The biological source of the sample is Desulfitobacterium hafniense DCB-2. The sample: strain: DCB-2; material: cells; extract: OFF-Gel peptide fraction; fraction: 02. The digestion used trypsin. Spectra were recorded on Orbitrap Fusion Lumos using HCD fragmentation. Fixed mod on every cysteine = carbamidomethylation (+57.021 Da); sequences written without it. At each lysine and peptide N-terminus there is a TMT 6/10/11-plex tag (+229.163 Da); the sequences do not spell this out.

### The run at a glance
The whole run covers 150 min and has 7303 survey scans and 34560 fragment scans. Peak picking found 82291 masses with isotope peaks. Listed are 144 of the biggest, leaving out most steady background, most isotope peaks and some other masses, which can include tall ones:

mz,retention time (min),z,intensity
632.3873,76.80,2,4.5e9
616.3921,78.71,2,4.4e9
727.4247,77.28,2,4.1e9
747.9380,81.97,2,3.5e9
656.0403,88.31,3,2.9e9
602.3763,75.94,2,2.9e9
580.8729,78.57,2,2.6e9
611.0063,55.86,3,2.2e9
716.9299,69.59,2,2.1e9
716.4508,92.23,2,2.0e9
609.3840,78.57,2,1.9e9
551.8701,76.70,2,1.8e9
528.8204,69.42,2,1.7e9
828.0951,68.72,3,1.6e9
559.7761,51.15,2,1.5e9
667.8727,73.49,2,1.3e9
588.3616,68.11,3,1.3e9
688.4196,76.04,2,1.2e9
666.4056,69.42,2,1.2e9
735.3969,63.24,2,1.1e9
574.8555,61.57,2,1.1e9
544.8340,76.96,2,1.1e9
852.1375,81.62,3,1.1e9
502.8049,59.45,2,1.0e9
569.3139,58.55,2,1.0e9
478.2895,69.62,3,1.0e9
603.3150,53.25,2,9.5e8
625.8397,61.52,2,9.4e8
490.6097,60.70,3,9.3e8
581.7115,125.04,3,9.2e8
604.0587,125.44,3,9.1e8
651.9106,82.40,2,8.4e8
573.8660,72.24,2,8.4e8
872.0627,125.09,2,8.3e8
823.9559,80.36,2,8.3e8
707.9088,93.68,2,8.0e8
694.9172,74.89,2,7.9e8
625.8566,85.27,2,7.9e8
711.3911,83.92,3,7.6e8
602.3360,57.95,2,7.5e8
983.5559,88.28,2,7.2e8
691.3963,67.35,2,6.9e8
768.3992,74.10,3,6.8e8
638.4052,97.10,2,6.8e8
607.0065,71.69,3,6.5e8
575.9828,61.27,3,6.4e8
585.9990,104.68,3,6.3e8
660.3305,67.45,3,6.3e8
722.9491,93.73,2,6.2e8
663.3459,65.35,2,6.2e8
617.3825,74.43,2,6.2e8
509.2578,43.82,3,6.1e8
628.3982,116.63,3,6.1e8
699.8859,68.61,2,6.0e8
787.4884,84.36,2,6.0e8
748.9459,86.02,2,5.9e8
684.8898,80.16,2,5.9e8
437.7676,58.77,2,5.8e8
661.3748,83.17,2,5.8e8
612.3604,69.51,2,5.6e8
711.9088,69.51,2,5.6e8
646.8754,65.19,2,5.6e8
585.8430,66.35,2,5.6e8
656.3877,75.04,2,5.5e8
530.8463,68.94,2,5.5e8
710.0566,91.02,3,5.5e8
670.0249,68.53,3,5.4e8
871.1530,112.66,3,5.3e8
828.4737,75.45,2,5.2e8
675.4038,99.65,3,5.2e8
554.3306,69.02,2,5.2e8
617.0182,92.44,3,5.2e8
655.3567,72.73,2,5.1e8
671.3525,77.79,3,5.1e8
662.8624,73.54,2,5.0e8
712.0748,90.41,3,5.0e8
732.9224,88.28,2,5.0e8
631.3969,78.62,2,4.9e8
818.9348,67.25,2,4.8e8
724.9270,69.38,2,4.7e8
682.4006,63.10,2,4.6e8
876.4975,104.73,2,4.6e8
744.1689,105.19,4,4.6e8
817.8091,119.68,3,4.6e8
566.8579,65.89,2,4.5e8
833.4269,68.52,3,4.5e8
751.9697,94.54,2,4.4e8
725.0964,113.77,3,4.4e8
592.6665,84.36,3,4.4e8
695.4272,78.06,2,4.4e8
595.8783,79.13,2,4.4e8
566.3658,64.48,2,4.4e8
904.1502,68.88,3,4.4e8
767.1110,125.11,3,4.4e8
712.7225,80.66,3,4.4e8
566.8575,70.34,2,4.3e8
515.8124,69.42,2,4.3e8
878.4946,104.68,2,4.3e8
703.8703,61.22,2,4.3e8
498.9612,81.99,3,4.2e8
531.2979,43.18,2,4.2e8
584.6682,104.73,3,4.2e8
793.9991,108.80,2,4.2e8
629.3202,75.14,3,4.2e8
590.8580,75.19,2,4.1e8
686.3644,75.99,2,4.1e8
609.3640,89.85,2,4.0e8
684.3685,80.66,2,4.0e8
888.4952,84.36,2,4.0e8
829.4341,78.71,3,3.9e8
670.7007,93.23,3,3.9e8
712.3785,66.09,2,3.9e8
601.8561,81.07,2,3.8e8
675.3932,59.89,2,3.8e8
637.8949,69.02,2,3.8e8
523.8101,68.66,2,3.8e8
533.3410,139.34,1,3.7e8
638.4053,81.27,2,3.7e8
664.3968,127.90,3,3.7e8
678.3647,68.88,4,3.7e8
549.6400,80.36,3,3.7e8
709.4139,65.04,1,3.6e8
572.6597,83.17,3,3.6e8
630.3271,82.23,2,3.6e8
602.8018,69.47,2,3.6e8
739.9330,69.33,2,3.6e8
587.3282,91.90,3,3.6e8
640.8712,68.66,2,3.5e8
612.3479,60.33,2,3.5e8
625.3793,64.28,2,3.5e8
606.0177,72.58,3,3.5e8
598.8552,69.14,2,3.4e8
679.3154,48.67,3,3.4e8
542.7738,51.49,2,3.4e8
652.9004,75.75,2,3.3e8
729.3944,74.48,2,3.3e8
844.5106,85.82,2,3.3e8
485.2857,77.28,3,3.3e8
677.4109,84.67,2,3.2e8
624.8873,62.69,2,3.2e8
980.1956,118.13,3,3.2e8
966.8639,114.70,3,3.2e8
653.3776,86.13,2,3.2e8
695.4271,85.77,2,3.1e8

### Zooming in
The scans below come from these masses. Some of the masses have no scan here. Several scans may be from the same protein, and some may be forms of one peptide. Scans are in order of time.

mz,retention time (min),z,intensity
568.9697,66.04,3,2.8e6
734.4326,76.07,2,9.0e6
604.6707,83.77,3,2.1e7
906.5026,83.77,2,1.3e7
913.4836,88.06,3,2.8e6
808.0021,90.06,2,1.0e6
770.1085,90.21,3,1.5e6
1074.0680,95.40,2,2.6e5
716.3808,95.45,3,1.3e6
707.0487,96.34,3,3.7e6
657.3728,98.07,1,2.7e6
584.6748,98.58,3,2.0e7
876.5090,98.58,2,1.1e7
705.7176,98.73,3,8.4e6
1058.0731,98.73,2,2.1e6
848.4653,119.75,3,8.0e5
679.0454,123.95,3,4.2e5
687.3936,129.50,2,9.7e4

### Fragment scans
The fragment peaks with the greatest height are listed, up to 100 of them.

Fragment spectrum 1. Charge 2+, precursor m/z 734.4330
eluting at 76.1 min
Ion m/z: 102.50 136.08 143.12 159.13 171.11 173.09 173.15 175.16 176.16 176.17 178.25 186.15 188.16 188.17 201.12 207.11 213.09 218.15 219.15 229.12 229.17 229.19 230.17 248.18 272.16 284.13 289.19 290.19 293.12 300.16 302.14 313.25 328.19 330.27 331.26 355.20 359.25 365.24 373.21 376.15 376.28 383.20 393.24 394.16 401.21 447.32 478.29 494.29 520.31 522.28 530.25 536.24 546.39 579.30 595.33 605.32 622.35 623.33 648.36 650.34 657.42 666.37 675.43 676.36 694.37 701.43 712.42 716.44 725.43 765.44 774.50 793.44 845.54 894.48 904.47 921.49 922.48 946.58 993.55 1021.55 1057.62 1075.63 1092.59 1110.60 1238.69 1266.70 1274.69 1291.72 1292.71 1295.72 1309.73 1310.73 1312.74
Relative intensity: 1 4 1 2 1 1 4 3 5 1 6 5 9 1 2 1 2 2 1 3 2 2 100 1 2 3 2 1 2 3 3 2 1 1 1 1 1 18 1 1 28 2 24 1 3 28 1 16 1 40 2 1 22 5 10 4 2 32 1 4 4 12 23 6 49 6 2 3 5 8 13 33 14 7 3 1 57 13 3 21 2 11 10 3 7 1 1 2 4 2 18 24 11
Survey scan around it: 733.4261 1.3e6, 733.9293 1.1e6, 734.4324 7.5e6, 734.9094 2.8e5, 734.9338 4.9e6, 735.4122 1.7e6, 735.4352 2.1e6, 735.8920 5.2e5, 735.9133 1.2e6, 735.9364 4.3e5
Fragment assignments: y1 +K (376.28), y2 +A (447.32), y3 +V (546.39), y4 +E (675.43), y5 +V (774.50), y6 +A (845.54), y7 +T (946.58), y8 +E (1075.63), b1 +Y (393.24), b2 +E (522.28), b3 +T (623.33), b4 +A (694.37), b5 +V (793.44), b6 +E (922.48), b7 +V (1021.55), b8 +A (1092.59), y1-NH3 (359.25), y4-H2O (657.42), y8-H2O (1057.62), b3-H2O (605.32), b4-H2O (676.36), b6-H2O (904.47), a1 (365.24), a2 (494.29), a3 (595.33), a4 (666.37), a5 (765.44), a6 (894.48), a7 (993.55), precursor-H2O 2+ (725.43), AV-CO internal (143.12), AV internal (171.11), TA internal (173.09), VE-CO internal (201.12), VE internal (229.12), TAV internal (272.16), ETA-H2O internal (284.13), AVE internal (300.16), ETA internal (302.14), VEV internal (328.19), ETAV internal (401.21), Imm-Y (136.08), whole tag (230.17)
Ranked matches:
1. YETAVEVAK, 99%
Source protein: Ig domain protein group 2 domain protein (Dhaf_1849, B8FQK0)

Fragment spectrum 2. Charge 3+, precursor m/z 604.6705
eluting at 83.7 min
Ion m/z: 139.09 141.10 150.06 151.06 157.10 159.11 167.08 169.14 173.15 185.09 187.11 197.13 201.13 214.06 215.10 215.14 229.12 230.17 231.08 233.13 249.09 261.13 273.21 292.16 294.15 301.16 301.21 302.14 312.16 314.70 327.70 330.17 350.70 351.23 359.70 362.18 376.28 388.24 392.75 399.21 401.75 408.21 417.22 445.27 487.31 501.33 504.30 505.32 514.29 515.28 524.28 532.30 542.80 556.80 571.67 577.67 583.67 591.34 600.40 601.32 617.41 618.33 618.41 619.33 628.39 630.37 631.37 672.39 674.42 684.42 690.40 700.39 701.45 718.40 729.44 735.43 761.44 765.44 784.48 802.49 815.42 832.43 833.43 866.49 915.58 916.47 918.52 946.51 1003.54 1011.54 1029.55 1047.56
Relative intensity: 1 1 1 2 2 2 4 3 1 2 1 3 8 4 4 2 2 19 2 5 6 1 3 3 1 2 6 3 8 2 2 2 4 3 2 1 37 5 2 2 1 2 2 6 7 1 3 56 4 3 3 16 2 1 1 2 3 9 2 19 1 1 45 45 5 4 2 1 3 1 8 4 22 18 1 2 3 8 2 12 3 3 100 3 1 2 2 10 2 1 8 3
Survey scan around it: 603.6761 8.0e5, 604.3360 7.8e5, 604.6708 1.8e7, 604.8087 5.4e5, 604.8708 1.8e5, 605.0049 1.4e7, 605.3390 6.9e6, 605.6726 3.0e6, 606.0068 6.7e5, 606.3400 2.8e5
Fragment assignments: y1 +K (376.28), y2 +E (505.32), y3 +L (618.41), y4 +M(ox) (765.44), y5 +T (866.49), b1 +A (301.21), b2 +S (388.24), b3 +G (445.27), b4 +S (532.30), b5 +S (619.33), b6 +V (718.40), b7 +D (833.43), b8 +L (946.51), b9 +T (1047.56), y2-H2O (487.31), y3-H2O (600.40), y4-CH4SO (701.45), y5-CH4SO (802.49), y6-CH4SO (915.58), b4-H2O (514.29), b5-H2O (601.32), b6-H2O (700.39), b7-H2O (815.42), b9-H2O (1029.55), a1 (273.21), a4 (504.30), a5 (591.34), a6 (690.40), a8 (918.52), SV-CO internal (159.11), SV internal (187.11), LT-H2O internal (197.13), DL-CO internal (201.13), VD internal (215.10), LT internal (215.14), DL internal (229.12), TM(ox)-H2O internal (231.08), M(ox)L-CO internal (233.13), TM(ox) internal (249.09), M(ox)L internal (261.13), SVD internal (302.14), DLT-H2O internal (312.16), DLT internal (330.17), LTM(ox) internal (362.18), whole tag (230.17)
Ranked matches:
1. ASGSSVDLTM(ox)LEK, 99%
Source protein: Extracellular solute-binding protein family 5 (Dhaf_1271, B8G1B3)

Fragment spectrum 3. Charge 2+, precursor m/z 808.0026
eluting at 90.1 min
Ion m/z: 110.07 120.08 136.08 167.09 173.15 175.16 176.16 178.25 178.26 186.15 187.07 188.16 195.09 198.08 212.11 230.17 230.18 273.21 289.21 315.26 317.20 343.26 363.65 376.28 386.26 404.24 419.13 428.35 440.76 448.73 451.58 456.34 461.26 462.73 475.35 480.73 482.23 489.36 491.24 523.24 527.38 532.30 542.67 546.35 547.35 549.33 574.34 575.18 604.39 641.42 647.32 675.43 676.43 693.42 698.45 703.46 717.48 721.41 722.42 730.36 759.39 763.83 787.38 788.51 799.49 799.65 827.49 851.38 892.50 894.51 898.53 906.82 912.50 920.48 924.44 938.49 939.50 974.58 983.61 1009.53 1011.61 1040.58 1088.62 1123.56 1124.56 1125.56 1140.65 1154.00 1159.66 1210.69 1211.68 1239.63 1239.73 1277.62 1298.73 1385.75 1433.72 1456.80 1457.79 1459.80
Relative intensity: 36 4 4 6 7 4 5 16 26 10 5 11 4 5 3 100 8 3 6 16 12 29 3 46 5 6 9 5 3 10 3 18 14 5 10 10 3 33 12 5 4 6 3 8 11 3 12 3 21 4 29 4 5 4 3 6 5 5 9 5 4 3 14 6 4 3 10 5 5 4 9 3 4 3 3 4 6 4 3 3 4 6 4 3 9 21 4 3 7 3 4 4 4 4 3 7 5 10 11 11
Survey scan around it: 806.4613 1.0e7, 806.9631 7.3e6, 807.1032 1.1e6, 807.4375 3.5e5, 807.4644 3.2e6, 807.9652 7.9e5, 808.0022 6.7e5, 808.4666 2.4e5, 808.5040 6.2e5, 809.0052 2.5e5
Fragment assignments: y1 +K (376.28), y2 +V (475.35), y3 +E (604.39), y4 +I (717.48), y5 +A (788.51), y7 +GE (974.58), y8 +N (1088.62), y9 +A (1159.66), b1 +L (343.26), b2 +I (456.34), b3 +A (527.38), b4 +N (641.42), b5 +G (698.45), b6 +E (827.49), b7 +A (898.53), b8 +I (1011.61), b9 +E (1140.65), b10 +V (1239.73), a1 (315.26), a2 (428.35), precursor-NH3 2+ (799.49), whole tag (230.17)
Ranked matches:
1. LIANGEAIEVK, 99%
Source protein: DUF4179 domain-containing protein (Dhaf_3597, B8FQS7)
Apparently also in the isolation window: SSGIFSEADLK [z=2] - b2 (404.24), b3 (461.26), y2 (489.36), b4 (574.34), y4 (675.43), b5 (721.41), b9 (1123.56)

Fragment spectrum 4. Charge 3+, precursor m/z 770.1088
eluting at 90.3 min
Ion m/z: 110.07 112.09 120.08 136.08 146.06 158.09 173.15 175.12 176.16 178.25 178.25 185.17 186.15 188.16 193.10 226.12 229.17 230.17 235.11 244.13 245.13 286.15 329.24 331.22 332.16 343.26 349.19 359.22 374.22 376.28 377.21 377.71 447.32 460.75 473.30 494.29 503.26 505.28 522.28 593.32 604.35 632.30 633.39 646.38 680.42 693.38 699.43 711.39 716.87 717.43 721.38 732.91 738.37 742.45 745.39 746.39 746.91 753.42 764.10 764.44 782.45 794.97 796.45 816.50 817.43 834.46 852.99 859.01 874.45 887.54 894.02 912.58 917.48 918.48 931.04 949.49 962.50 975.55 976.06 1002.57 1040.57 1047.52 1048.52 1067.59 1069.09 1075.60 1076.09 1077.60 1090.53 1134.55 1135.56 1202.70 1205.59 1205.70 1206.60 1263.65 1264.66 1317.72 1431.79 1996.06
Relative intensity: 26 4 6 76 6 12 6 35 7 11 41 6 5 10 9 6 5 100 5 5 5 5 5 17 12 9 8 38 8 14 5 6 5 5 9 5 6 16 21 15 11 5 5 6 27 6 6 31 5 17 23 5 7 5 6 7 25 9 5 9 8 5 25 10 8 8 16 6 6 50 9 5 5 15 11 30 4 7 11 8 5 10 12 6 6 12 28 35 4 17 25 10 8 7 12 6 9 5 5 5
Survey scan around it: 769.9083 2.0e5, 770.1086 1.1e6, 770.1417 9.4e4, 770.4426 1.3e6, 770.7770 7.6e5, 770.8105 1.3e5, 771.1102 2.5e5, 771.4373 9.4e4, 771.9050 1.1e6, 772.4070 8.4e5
Fragment assignments: y1 +R (175.12), y3 +SS (349.19), y5 +GV (505.28), y6 +V (604.35), y7 +L (717.43), y8 +V (816.50), y9 +A (887.54), y10 +D (1002.57), y11 2+ +K (680.42), y15 2+ (894.02), y16 2+ +Y (975.55), b1 +E (359.22), b2 +Y (522.28), b3 +A (593.32), b4 +Q (721.38), b5 +L (834.46), b6 +D (949.49), b8 2+ +KD (711.39), b9 2+ +A (746.91), b10 2+ +V (796.45), b11 2+ +L (852.99), b13 2+ +VG (931.04), y1-NH3 (158.09), y2-NH3 (245.13), y3-NH3 (332.16), b5-NH3 (817.43), a1 (331.22), a2 (494.29), a4 (693.38), precursor-H2O 3+ (764.10), GVS-H2O internal (226.12), YA internal (235.11), GVS internal (244.13), DK internal (473.30), Imm-R-NH3 (112.09), Imm-Y (136.08), whole tag (230.17), precursor-H2O 3+ 13C (764.44), y16 2+ 13C (976.06)
Ranked matches:
1. EYAQLDKDAVLVGVSSR, 99%
Source protein: Transcriptional regulator MraZ (mraZ, B8FT65)

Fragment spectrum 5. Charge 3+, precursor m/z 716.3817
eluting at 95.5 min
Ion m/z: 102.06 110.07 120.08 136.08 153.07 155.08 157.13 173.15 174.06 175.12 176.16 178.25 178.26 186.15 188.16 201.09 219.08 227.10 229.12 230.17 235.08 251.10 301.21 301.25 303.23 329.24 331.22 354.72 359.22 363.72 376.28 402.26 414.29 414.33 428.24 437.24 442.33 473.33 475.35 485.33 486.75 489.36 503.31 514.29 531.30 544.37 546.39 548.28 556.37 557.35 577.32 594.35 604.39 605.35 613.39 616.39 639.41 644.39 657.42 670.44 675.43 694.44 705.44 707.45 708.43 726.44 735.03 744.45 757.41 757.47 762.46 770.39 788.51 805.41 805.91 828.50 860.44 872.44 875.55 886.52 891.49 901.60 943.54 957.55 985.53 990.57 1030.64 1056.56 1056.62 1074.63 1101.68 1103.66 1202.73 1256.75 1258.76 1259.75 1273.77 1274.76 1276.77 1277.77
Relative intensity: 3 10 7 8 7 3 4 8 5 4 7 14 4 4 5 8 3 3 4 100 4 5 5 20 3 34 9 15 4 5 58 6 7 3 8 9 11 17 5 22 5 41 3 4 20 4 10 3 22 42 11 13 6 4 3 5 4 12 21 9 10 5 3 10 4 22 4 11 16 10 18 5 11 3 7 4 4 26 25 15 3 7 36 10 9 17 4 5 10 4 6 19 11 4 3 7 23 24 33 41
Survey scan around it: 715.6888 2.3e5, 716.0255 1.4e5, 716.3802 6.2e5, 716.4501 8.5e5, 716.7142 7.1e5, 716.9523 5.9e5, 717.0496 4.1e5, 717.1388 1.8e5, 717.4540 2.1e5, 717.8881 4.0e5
Fragment assignments: y1 +K (376.28), y2 +W(diox) (594.35), y3 +Y (757.41), y4 +D (872.44), y5 +I (985.53), y6 +A (1056.56), b1 +A (301.21), b2 +L (414.29), b3 +A (485.33), b4 +A (556.37), b5 +T (657.42), b6 +S (744.45), b7 +M(ox) (891.49), y2-NH3 (577.32), b5-H2O (639.41), b6-H2O (726.44), Imm-E (102.06), Imm-Y (136.08), whole tag (230.17)
Ranked matches:
1. ALAATSM(ox)AEAIDYW(diox)K, 90%
Source protein: Extracellular solute-binding protein family 5 (Dhaf_1271, B8G1B3)

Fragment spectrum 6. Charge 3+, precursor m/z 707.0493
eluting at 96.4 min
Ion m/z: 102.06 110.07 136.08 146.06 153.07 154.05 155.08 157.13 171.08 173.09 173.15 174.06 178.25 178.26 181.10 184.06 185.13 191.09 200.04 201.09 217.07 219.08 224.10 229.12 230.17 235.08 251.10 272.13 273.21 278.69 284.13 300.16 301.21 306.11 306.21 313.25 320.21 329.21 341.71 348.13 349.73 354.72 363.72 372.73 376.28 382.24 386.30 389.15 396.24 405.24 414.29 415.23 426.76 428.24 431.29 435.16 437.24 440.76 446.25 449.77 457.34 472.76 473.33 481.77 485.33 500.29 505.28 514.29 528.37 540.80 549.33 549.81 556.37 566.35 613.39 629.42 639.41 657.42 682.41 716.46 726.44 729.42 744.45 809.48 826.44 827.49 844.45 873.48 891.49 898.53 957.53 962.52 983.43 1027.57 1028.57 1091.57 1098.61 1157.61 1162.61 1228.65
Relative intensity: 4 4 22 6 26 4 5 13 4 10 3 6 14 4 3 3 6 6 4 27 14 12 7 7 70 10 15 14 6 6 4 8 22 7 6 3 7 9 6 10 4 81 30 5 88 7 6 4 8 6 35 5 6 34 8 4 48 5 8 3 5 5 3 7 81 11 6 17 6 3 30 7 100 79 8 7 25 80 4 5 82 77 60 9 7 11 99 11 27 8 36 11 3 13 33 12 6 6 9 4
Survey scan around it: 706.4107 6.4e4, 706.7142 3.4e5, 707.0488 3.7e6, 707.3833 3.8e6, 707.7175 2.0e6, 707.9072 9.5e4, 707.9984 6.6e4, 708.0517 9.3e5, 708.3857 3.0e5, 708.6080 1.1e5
Against scan 5, the neutral mass is about 28.00 Da lighter. Shared peaks include scan 5's b1, b2, b3, b4, b5, b6, b7 and y1. Moved by the same mass: that scan's y2 to 566.35, y3 to 729.42, y4 to 844.45, y5 to 957.53, y6 to 1028.57.
Fragment assignments: y1 +K (376.28), y2 +W(kyn) (566.35), y3 +Y (729.42), y4 +D (844.45), y5 +I (957.53), y6 +A (1028.57), y7 +E (1157.61), y8 +A (1228.65), b1 +A (301.21), b2 +L (414.29), b3 +A (485.33), b4 +A (556.37), b5 +T (657.42), b6 +S (744.45), b7 +M(ox) (891.49), b8 +A (962.52), b9 +E (1091.57), b10 +A (1162.61), y2-NH3 (549.33), y4-H2O (826.44), b5-H2O (639.41), b6-H2O (726.44), b7-CH4SO (827.49), b7-H2O (873.48), b8-CH4SO (898.53), b9-CH4SO (1027.57), b10-CH4SO (1098.61), a1 (273.21), a2 (386.30), a3 (457.34), a4 (528.37), a5 (629.42), a6 (716.46), AT-H2O internal (155.08), LA-CO internal (157.13), AT internal (173.09), LA internal (185.13), M(ox)A-CO internal (191.09), AE internal (201.09), SM(ox)-H2O internal (217.07), M(ox)A internal (219.08), ID internal (229.12), SM(ox) internal (235.08), AEA internal (272.13), AID internal (300.16), SM(ox)A internal (306.11), M(ox)AE internal (348.13), SM(ox)AE internal (435.16), Imm-E (102.06), Imm-Y (136.08), whole tag (230.17)
Ranked matches:
1. ALAATSM(ox)AEAIDYW(kyn)K, 90%
Source protein: Extracellular solute-binding protein family 5 (Dhaf_1271, B8G1B3)

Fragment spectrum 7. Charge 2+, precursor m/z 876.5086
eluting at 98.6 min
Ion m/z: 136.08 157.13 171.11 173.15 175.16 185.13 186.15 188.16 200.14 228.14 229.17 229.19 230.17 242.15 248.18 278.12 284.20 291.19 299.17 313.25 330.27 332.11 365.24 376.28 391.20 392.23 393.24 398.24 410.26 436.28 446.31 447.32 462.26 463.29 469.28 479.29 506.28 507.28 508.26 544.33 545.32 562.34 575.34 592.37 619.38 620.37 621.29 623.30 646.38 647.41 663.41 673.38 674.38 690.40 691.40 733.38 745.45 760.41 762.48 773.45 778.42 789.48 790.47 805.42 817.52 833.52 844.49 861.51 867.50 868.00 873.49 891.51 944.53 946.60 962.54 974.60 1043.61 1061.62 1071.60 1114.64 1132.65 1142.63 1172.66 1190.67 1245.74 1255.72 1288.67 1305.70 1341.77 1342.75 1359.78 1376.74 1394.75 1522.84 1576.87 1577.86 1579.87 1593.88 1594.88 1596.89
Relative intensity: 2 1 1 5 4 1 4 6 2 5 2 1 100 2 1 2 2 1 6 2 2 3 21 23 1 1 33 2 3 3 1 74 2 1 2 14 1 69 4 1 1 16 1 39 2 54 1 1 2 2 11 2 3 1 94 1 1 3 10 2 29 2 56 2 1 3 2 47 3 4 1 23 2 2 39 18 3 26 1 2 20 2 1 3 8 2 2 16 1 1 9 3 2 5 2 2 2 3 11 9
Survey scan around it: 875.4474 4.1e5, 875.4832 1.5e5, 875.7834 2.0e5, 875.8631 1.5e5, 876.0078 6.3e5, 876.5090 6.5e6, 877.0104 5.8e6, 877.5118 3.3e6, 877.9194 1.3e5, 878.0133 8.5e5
Fragment assignments: y1 +K (376.28), y2 +A (447.32), y3 +D (562.34), y5 +SE (778.42), y6 +L (891.51), y7 +A (962.54), y9 +AV (1132.65), y10 +L (1245.74), y11 +N (1359.78), b1 +Y (393.24), b2 +N (507.28), b3 +L (620.37), b4 +A (691.40), b5 +V (790.47), b6 +A (861.51), b7 +L (974.60), b9 +SE (1190.67), b10 +D (1305.70), b11 +A (1376.74), y3-H2O (544.33), y3-NH3 (545.32), y4-H2O (673.38), y5-H2O (760.41), y6-H2O (873.49), y7-H2O (944.53), y9-H2O (1114.64), y11-H2O (1341.77), y11-NH3 (1342.75), b4-NH3 (674.38), b5-NH3 (773.45), b6-NH3 (844.49), b8-H2O (1043.61), b9-H2O (1172.66), b10-NH3 (1288.67), a1 (365.24), a2 (479.29), a3 (592.37), a4 (663.41), a5 (762.48), a6 (833.52), a7 (946.60), precursor-H2O 2+ (867.50), precursor-NH3 2+ (868.00), LA-CO internal (157.13), AV internal (171.11), LA internal (185.13), NL-CO internal (200.14), NL internal (228.14), AVA internal (242.15), LAV internal (284.20), NLA internal (299.17), SED internal (332.11), NLAV internal (398.24), Imm-Y (136.08), whole tag (230.17)
Ranked matches:
1. YNLAVALSEDAK, 99%
Source protein: Extracellular solute-binding protein family 5 (Dhaf_1271, B8G1B3)

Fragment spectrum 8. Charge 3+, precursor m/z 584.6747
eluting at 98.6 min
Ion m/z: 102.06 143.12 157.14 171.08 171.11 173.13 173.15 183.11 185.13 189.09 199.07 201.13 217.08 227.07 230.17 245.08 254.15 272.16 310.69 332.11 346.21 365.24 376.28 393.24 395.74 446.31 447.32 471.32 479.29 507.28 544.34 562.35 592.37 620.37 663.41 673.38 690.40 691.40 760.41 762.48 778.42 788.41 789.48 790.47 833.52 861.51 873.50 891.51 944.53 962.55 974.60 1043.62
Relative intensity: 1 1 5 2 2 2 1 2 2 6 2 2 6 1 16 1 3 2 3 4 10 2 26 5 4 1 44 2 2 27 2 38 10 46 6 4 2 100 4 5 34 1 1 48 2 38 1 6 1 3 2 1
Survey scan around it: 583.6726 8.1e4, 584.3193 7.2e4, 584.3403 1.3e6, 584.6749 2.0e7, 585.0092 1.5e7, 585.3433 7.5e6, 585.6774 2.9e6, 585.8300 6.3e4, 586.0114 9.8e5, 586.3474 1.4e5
The same neutral mass as scan 7, at another charge and at about the same time. Shared peaks include that scan's b6, b7, y1, y2, y3, y5, y6 and y7.
Fragment assignments: y1 +K (376.28), y2 +A (447.32), y3 +D (562.35), y5 +SE (778.42), y6 +L (891.51), y7 +A (962.55), b1 +Y (393.24), b2 +N (507.28), b3 +L (620.37), b4 +A (691.40), b5 +V (790.47), b6 +A (861.51), b7 +L (974.60), y3-H2O (544.34), y4-H2O (673.38), y5-H2O (760.41), y6-H2O (873.50), y7-H2O (944.53), b8-H2O (1043.62), a1 (365.24), a2 (479.29), a3 (592.37), a4 (663.41), a5 (762.48), a6 (833.52), AV-CO internal (143.12), LA-CO internal (157.14), AV internal (171.11), LS-CO internal (173.13), LS-H2O internal (183.11), LA internal (185.13), SE-CO internal (189.09), SE-H2O internal (199.07), LS internal (201.13), SE internal (217.08), ED-H2O internal (227.07), ED internal (245.08), ALS-H2O internal (254.15), ALS internal (272.16), SED internal (332.11), Imm-E (102.06), whole tag (230.17)
Ranked matches:
1. YNLAVALSEDAK, 99%
Source protein: Extracellular solute-binding protein family 5 (Dhaf_1271, B8G1B3)

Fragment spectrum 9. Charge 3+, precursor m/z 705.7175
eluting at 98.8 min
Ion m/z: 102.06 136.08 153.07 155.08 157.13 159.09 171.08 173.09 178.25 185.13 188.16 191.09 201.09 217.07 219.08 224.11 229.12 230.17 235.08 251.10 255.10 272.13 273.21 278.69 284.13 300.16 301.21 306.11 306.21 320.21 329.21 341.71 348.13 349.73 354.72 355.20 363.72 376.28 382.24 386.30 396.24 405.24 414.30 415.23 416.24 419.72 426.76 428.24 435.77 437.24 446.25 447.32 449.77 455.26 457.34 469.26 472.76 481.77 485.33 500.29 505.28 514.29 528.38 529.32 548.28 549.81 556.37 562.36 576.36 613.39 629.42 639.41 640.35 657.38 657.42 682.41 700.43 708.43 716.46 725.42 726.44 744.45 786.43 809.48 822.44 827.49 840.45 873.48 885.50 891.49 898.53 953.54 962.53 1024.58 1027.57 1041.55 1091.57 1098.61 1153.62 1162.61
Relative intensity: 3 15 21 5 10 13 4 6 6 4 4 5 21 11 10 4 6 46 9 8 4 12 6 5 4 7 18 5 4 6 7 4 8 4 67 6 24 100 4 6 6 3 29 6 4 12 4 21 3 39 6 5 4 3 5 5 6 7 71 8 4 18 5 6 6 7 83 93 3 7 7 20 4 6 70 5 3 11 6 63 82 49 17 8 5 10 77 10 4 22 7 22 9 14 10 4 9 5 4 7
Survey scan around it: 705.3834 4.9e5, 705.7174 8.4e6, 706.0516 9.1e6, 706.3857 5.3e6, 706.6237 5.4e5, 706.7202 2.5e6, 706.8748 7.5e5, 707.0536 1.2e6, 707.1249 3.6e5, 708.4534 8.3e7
Against scan 6, this peptide measures about 4.00 Da lighter. Shared peaks include scan 6's b4, b5, b6, b7, b8, b9, b10 and y1. Shifted by that mass: that scan's y2 to 562.36, y3 to 725.42, y4 to 840.45, y5 to 953.54, y6 to 1024.58.
Fragment assignments: y1 +K (376.28), y2 +W (562.36), y3 +Y (725.42), y4 +D (840.45), y5 +I (953.54), y6 +A (1024.58), y7 +E (1153.62), b1 +A (301.21), b2 +L (414.30), b3 +A (485.33), b4 +A (556.37), b5 +T (657.42), b6 +S (744.45), b7 +M(ox) (891.49), b8 +A (962.53), b9 +E (1091.57), b10 +A (1162.61), y4-H2O (822.44), b5-H2O (639.41), b6-H2O (726.44), b7-CH4SO (827.49), b7-H2O (873.48), b8-CH4SO (898.53), b9-CH4SO (1027.57), b10-CH4SO (1098.61), a1 (273.21), a2 (386.30), a3 (457.34), a4 (528.38), a5 (629.42), a6 (716.46), AT-H2O internal (155.08), LA-CO internal (157.13), AT internal (173.09), LA internal (185.13), M(ox)A-CO internal (191.09), AE internal (201.09), SM(ox)-H2O internal (217.07), M(ox)A internal (219.08), ID internal (229.12), SM(ox) internal (235.08), AEA internal (272.13), AID internal (300.16), SM(ox)A internal (306.11), M(ox)AE internal (348.13), Imm-E (102.06), Imm-Y (136.08), Imm-W (159.09), whole tag (230.17)
Ranked matches:
1. ALAATSM(ox)AEAIDYWK, 99%
Source protein: Extracellular solute-binding protein family 5 (Dhaf_1271, B8G1B3)

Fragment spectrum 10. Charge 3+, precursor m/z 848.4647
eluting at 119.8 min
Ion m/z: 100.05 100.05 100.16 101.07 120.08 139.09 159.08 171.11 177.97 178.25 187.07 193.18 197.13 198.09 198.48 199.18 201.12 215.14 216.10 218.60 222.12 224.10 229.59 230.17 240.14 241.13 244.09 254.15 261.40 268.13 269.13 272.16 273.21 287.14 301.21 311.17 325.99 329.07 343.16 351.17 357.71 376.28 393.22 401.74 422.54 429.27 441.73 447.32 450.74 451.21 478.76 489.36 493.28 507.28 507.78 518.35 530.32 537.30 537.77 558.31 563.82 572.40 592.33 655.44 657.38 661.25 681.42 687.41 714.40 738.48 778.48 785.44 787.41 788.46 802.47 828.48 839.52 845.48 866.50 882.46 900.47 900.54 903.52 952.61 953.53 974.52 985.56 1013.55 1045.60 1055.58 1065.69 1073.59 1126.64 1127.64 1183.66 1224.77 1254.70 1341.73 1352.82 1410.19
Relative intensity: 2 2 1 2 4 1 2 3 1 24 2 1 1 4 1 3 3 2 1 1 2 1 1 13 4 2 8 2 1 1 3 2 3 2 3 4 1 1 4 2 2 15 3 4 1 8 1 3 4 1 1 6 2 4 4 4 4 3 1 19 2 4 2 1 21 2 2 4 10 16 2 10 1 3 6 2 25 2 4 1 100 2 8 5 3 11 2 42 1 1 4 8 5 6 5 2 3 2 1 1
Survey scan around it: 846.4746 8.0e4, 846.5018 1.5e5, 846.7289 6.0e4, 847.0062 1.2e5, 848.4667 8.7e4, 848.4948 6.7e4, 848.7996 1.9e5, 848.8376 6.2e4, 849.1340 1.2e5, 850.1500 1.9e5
Fragment assignments: y1 +K (376.28), y2 +A (447.32), y3 +A (518.35), y4 +Y (681.42), y7 +GGA (866.50), y8 +S (953.53), b4 (687.41), b5 +T (788.46), b6 +G (845.48), b7 +E (974.52), b8 +V (1073.59), b8-H2O (1055.58), a8 (1045.60), Imm-F (120.08), whole tag (230.17)
Ranked matches:
1. ICLATGEVFADALSGGAYAAK, 90%
Source protein: Ig domain protein group 2 domain protein (Dhaf_1849, B8FQK0)

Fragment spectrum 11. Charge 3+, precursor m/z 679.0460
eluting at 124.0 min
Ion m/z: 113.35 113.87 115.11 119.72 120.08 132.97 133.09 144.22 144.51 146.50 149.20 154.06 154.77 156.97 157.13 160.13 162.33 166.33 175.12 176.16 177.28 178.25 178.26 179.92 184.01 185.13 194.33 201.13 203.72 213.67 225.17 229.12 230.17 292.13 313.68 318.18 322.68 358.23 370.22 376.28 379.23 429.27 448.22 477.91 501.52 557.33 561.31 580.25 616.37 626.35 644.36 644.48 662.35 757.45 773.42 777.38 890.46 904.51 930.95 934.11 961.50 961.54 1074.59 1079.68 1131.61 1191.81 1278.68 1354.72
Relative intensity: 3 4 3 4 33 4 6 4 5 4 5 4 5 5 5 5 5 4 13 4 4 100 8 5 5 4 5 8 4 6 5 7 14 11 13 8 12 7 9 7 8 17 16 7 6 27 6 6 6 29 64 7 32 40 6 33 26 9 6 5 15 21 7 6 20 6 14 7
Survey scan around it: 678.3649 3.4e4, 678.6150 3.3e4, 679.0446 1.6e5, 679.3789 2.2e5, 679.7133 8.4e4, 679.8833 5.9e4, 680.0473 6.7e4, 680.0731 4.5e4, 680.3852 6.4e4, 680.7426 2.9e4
Fragment assignments: y1 +R (175.12), y4 +SGE (448.22), y5 +L (561.31), y6 +T (662.35), y7 +D (777.38), y8 +I (890.46), y9 +A (961.50), y10 +L (1074.59), y11 +G (1131.61), y12 +F (1278.68), b2 +GA (358.23), b3 +A (429.27), b4 +Q (557.33), b5 +S (644.36), b6 +I (757.45), b7 +F (904.51), b8 +G (961.54), b5-H2O (626.35), a5 (616.37), LA-CO internal (157.13), LA internal (185.13), SI internal (201.13), ID internal (229.12), IFG internal (318.18), Imm-F (120.08), whole tag (230.17)
Ranked matches:
1. GAAQSIFGLAIDTLSGER, 99%
Source protein: DUF4179 domain-containing protein (Dhaf_3597, B8FQS7)

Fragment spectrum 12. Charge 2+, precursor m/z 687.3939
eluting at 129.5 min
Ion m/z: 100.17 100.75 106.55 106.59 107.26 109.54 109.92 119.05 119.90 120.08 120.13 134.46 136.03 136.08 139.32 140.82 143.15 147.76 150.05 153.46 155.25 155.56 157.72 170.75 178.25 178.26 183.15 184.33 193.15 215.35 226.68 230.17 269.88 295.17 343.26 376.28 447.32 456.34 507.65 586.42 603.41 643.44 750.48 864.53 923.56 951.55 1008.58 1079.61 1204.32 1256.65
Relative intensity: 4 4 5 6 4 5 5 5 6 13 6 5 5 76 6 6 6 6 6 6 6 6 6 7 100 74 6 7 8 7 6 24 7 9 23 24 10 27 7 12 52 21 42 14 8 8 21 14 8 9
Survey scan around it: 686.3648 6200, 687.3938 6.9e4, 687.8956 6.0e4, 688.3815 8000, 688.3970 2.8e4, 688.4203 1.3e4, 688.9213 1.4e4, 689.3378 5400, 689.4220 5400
Fragment assignments: y2 +YL (295.17), b1 +L (343.26), b2 +L (456.34), b3 +F (603.41), b4 +F (750.48), b5 +N (864.53), b6 +S (951.55), b7 +G (1008.58), b8 +A (1079.61), a6 (923.56), Imm-F (120.08), Imm-Y (136.08), whole tag (230.17)
Ranked matches:
1. LLFFNSGAYL, 99%
Source protein: SirA family protein (Dhaf_4588, B8FWU1)

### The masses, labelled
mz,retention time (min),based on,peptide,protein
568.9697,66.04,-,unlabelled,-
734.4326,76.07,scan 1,YETAVEVAK,Ig domain protein group 2 domain protein (B8FQK0)
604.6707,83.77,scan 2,ASGSSVDLTM(ox)LEK,Extracellular solute-binding protein family 5 (B8G1B3)
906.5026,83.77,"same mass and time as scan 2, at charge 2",ASGSSVDLTM(ox)LEK,Extracellular solute-binding protein family 5 (B8G1B3)
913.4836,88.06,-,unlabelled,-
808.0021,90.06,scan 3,LIANGEAIEVK,DUF4179 domain-containing protein (B8FQS7)
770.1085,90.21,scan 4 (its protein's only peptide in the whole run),EYAQLDKDAVLVGVSSR,mraZ (rests on one peptide)
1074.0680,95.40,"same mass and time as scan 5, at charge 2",ALAATSM(ox)AEAIDYW(diox)K,Extracellular solute-binding protein family 5 (B8G1B3)
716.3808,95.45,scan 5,ALAATSM(ox)AEAIDYW(diox)K,Extracellular solute-binding protein family 5 (B8G1B3)
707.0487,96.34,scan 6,ALAATSM(ox)AEAIDYW(kyn)K,Extracellular solute-binding protein family 5 (B8G1B3)
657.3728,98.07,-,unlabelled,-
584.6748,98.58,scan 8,YNLAVALSEDAK,Extracellular solute-binding protein family 5 (B8G1B3)
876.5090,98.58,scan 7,YNLAVALSEDAK,Extracellular solute-binding protein family 5 (B8G1B3)
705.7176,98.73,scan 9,ALAATSM(ox)AEAIDYWK,Extracellular solute-binding protein family 5 (B8G1B3)
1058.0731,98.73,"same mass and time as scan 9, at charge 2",ALAATSM(ox)AEAIDYWK,Extracellular solute-binding protein family 5 (B8G1B3)
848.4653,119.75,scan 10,ICLATGEVFADALSGGAYAAK,Ig domain protein group 2 domain protein (B8FQK0)
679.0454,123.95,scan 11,GAAQSIFGLAIDTLSGER,DUF4179 domain-containing protein (B8FQS7)
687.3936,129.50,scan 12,LLFFNSGAYL,SirA family protein (B8FWU1)

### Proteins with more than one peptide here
- Scans 1 and 10: 2 peptides of Ig domain protein group 2 domain protein (Dhaf_1849, B8FQK0). These scans cover residues 174-182 and 290-310 of its 600 residues.
- Scans 2, 5, 6, 7, 8 and 9: 3 peptides of Extracellular solute-binding protein family 5 (Dhaf_1271, B8G1B3). These scans cover residues 129-141, 381-392 and 460-474 of its 533 residues.
- Scans 3 and 11: 2 peptides of DUF4179 domain-containing protein (Dhaf_3597, B8FQS7). These scans cover residues 249-266 and 276-286 of its 439 residues.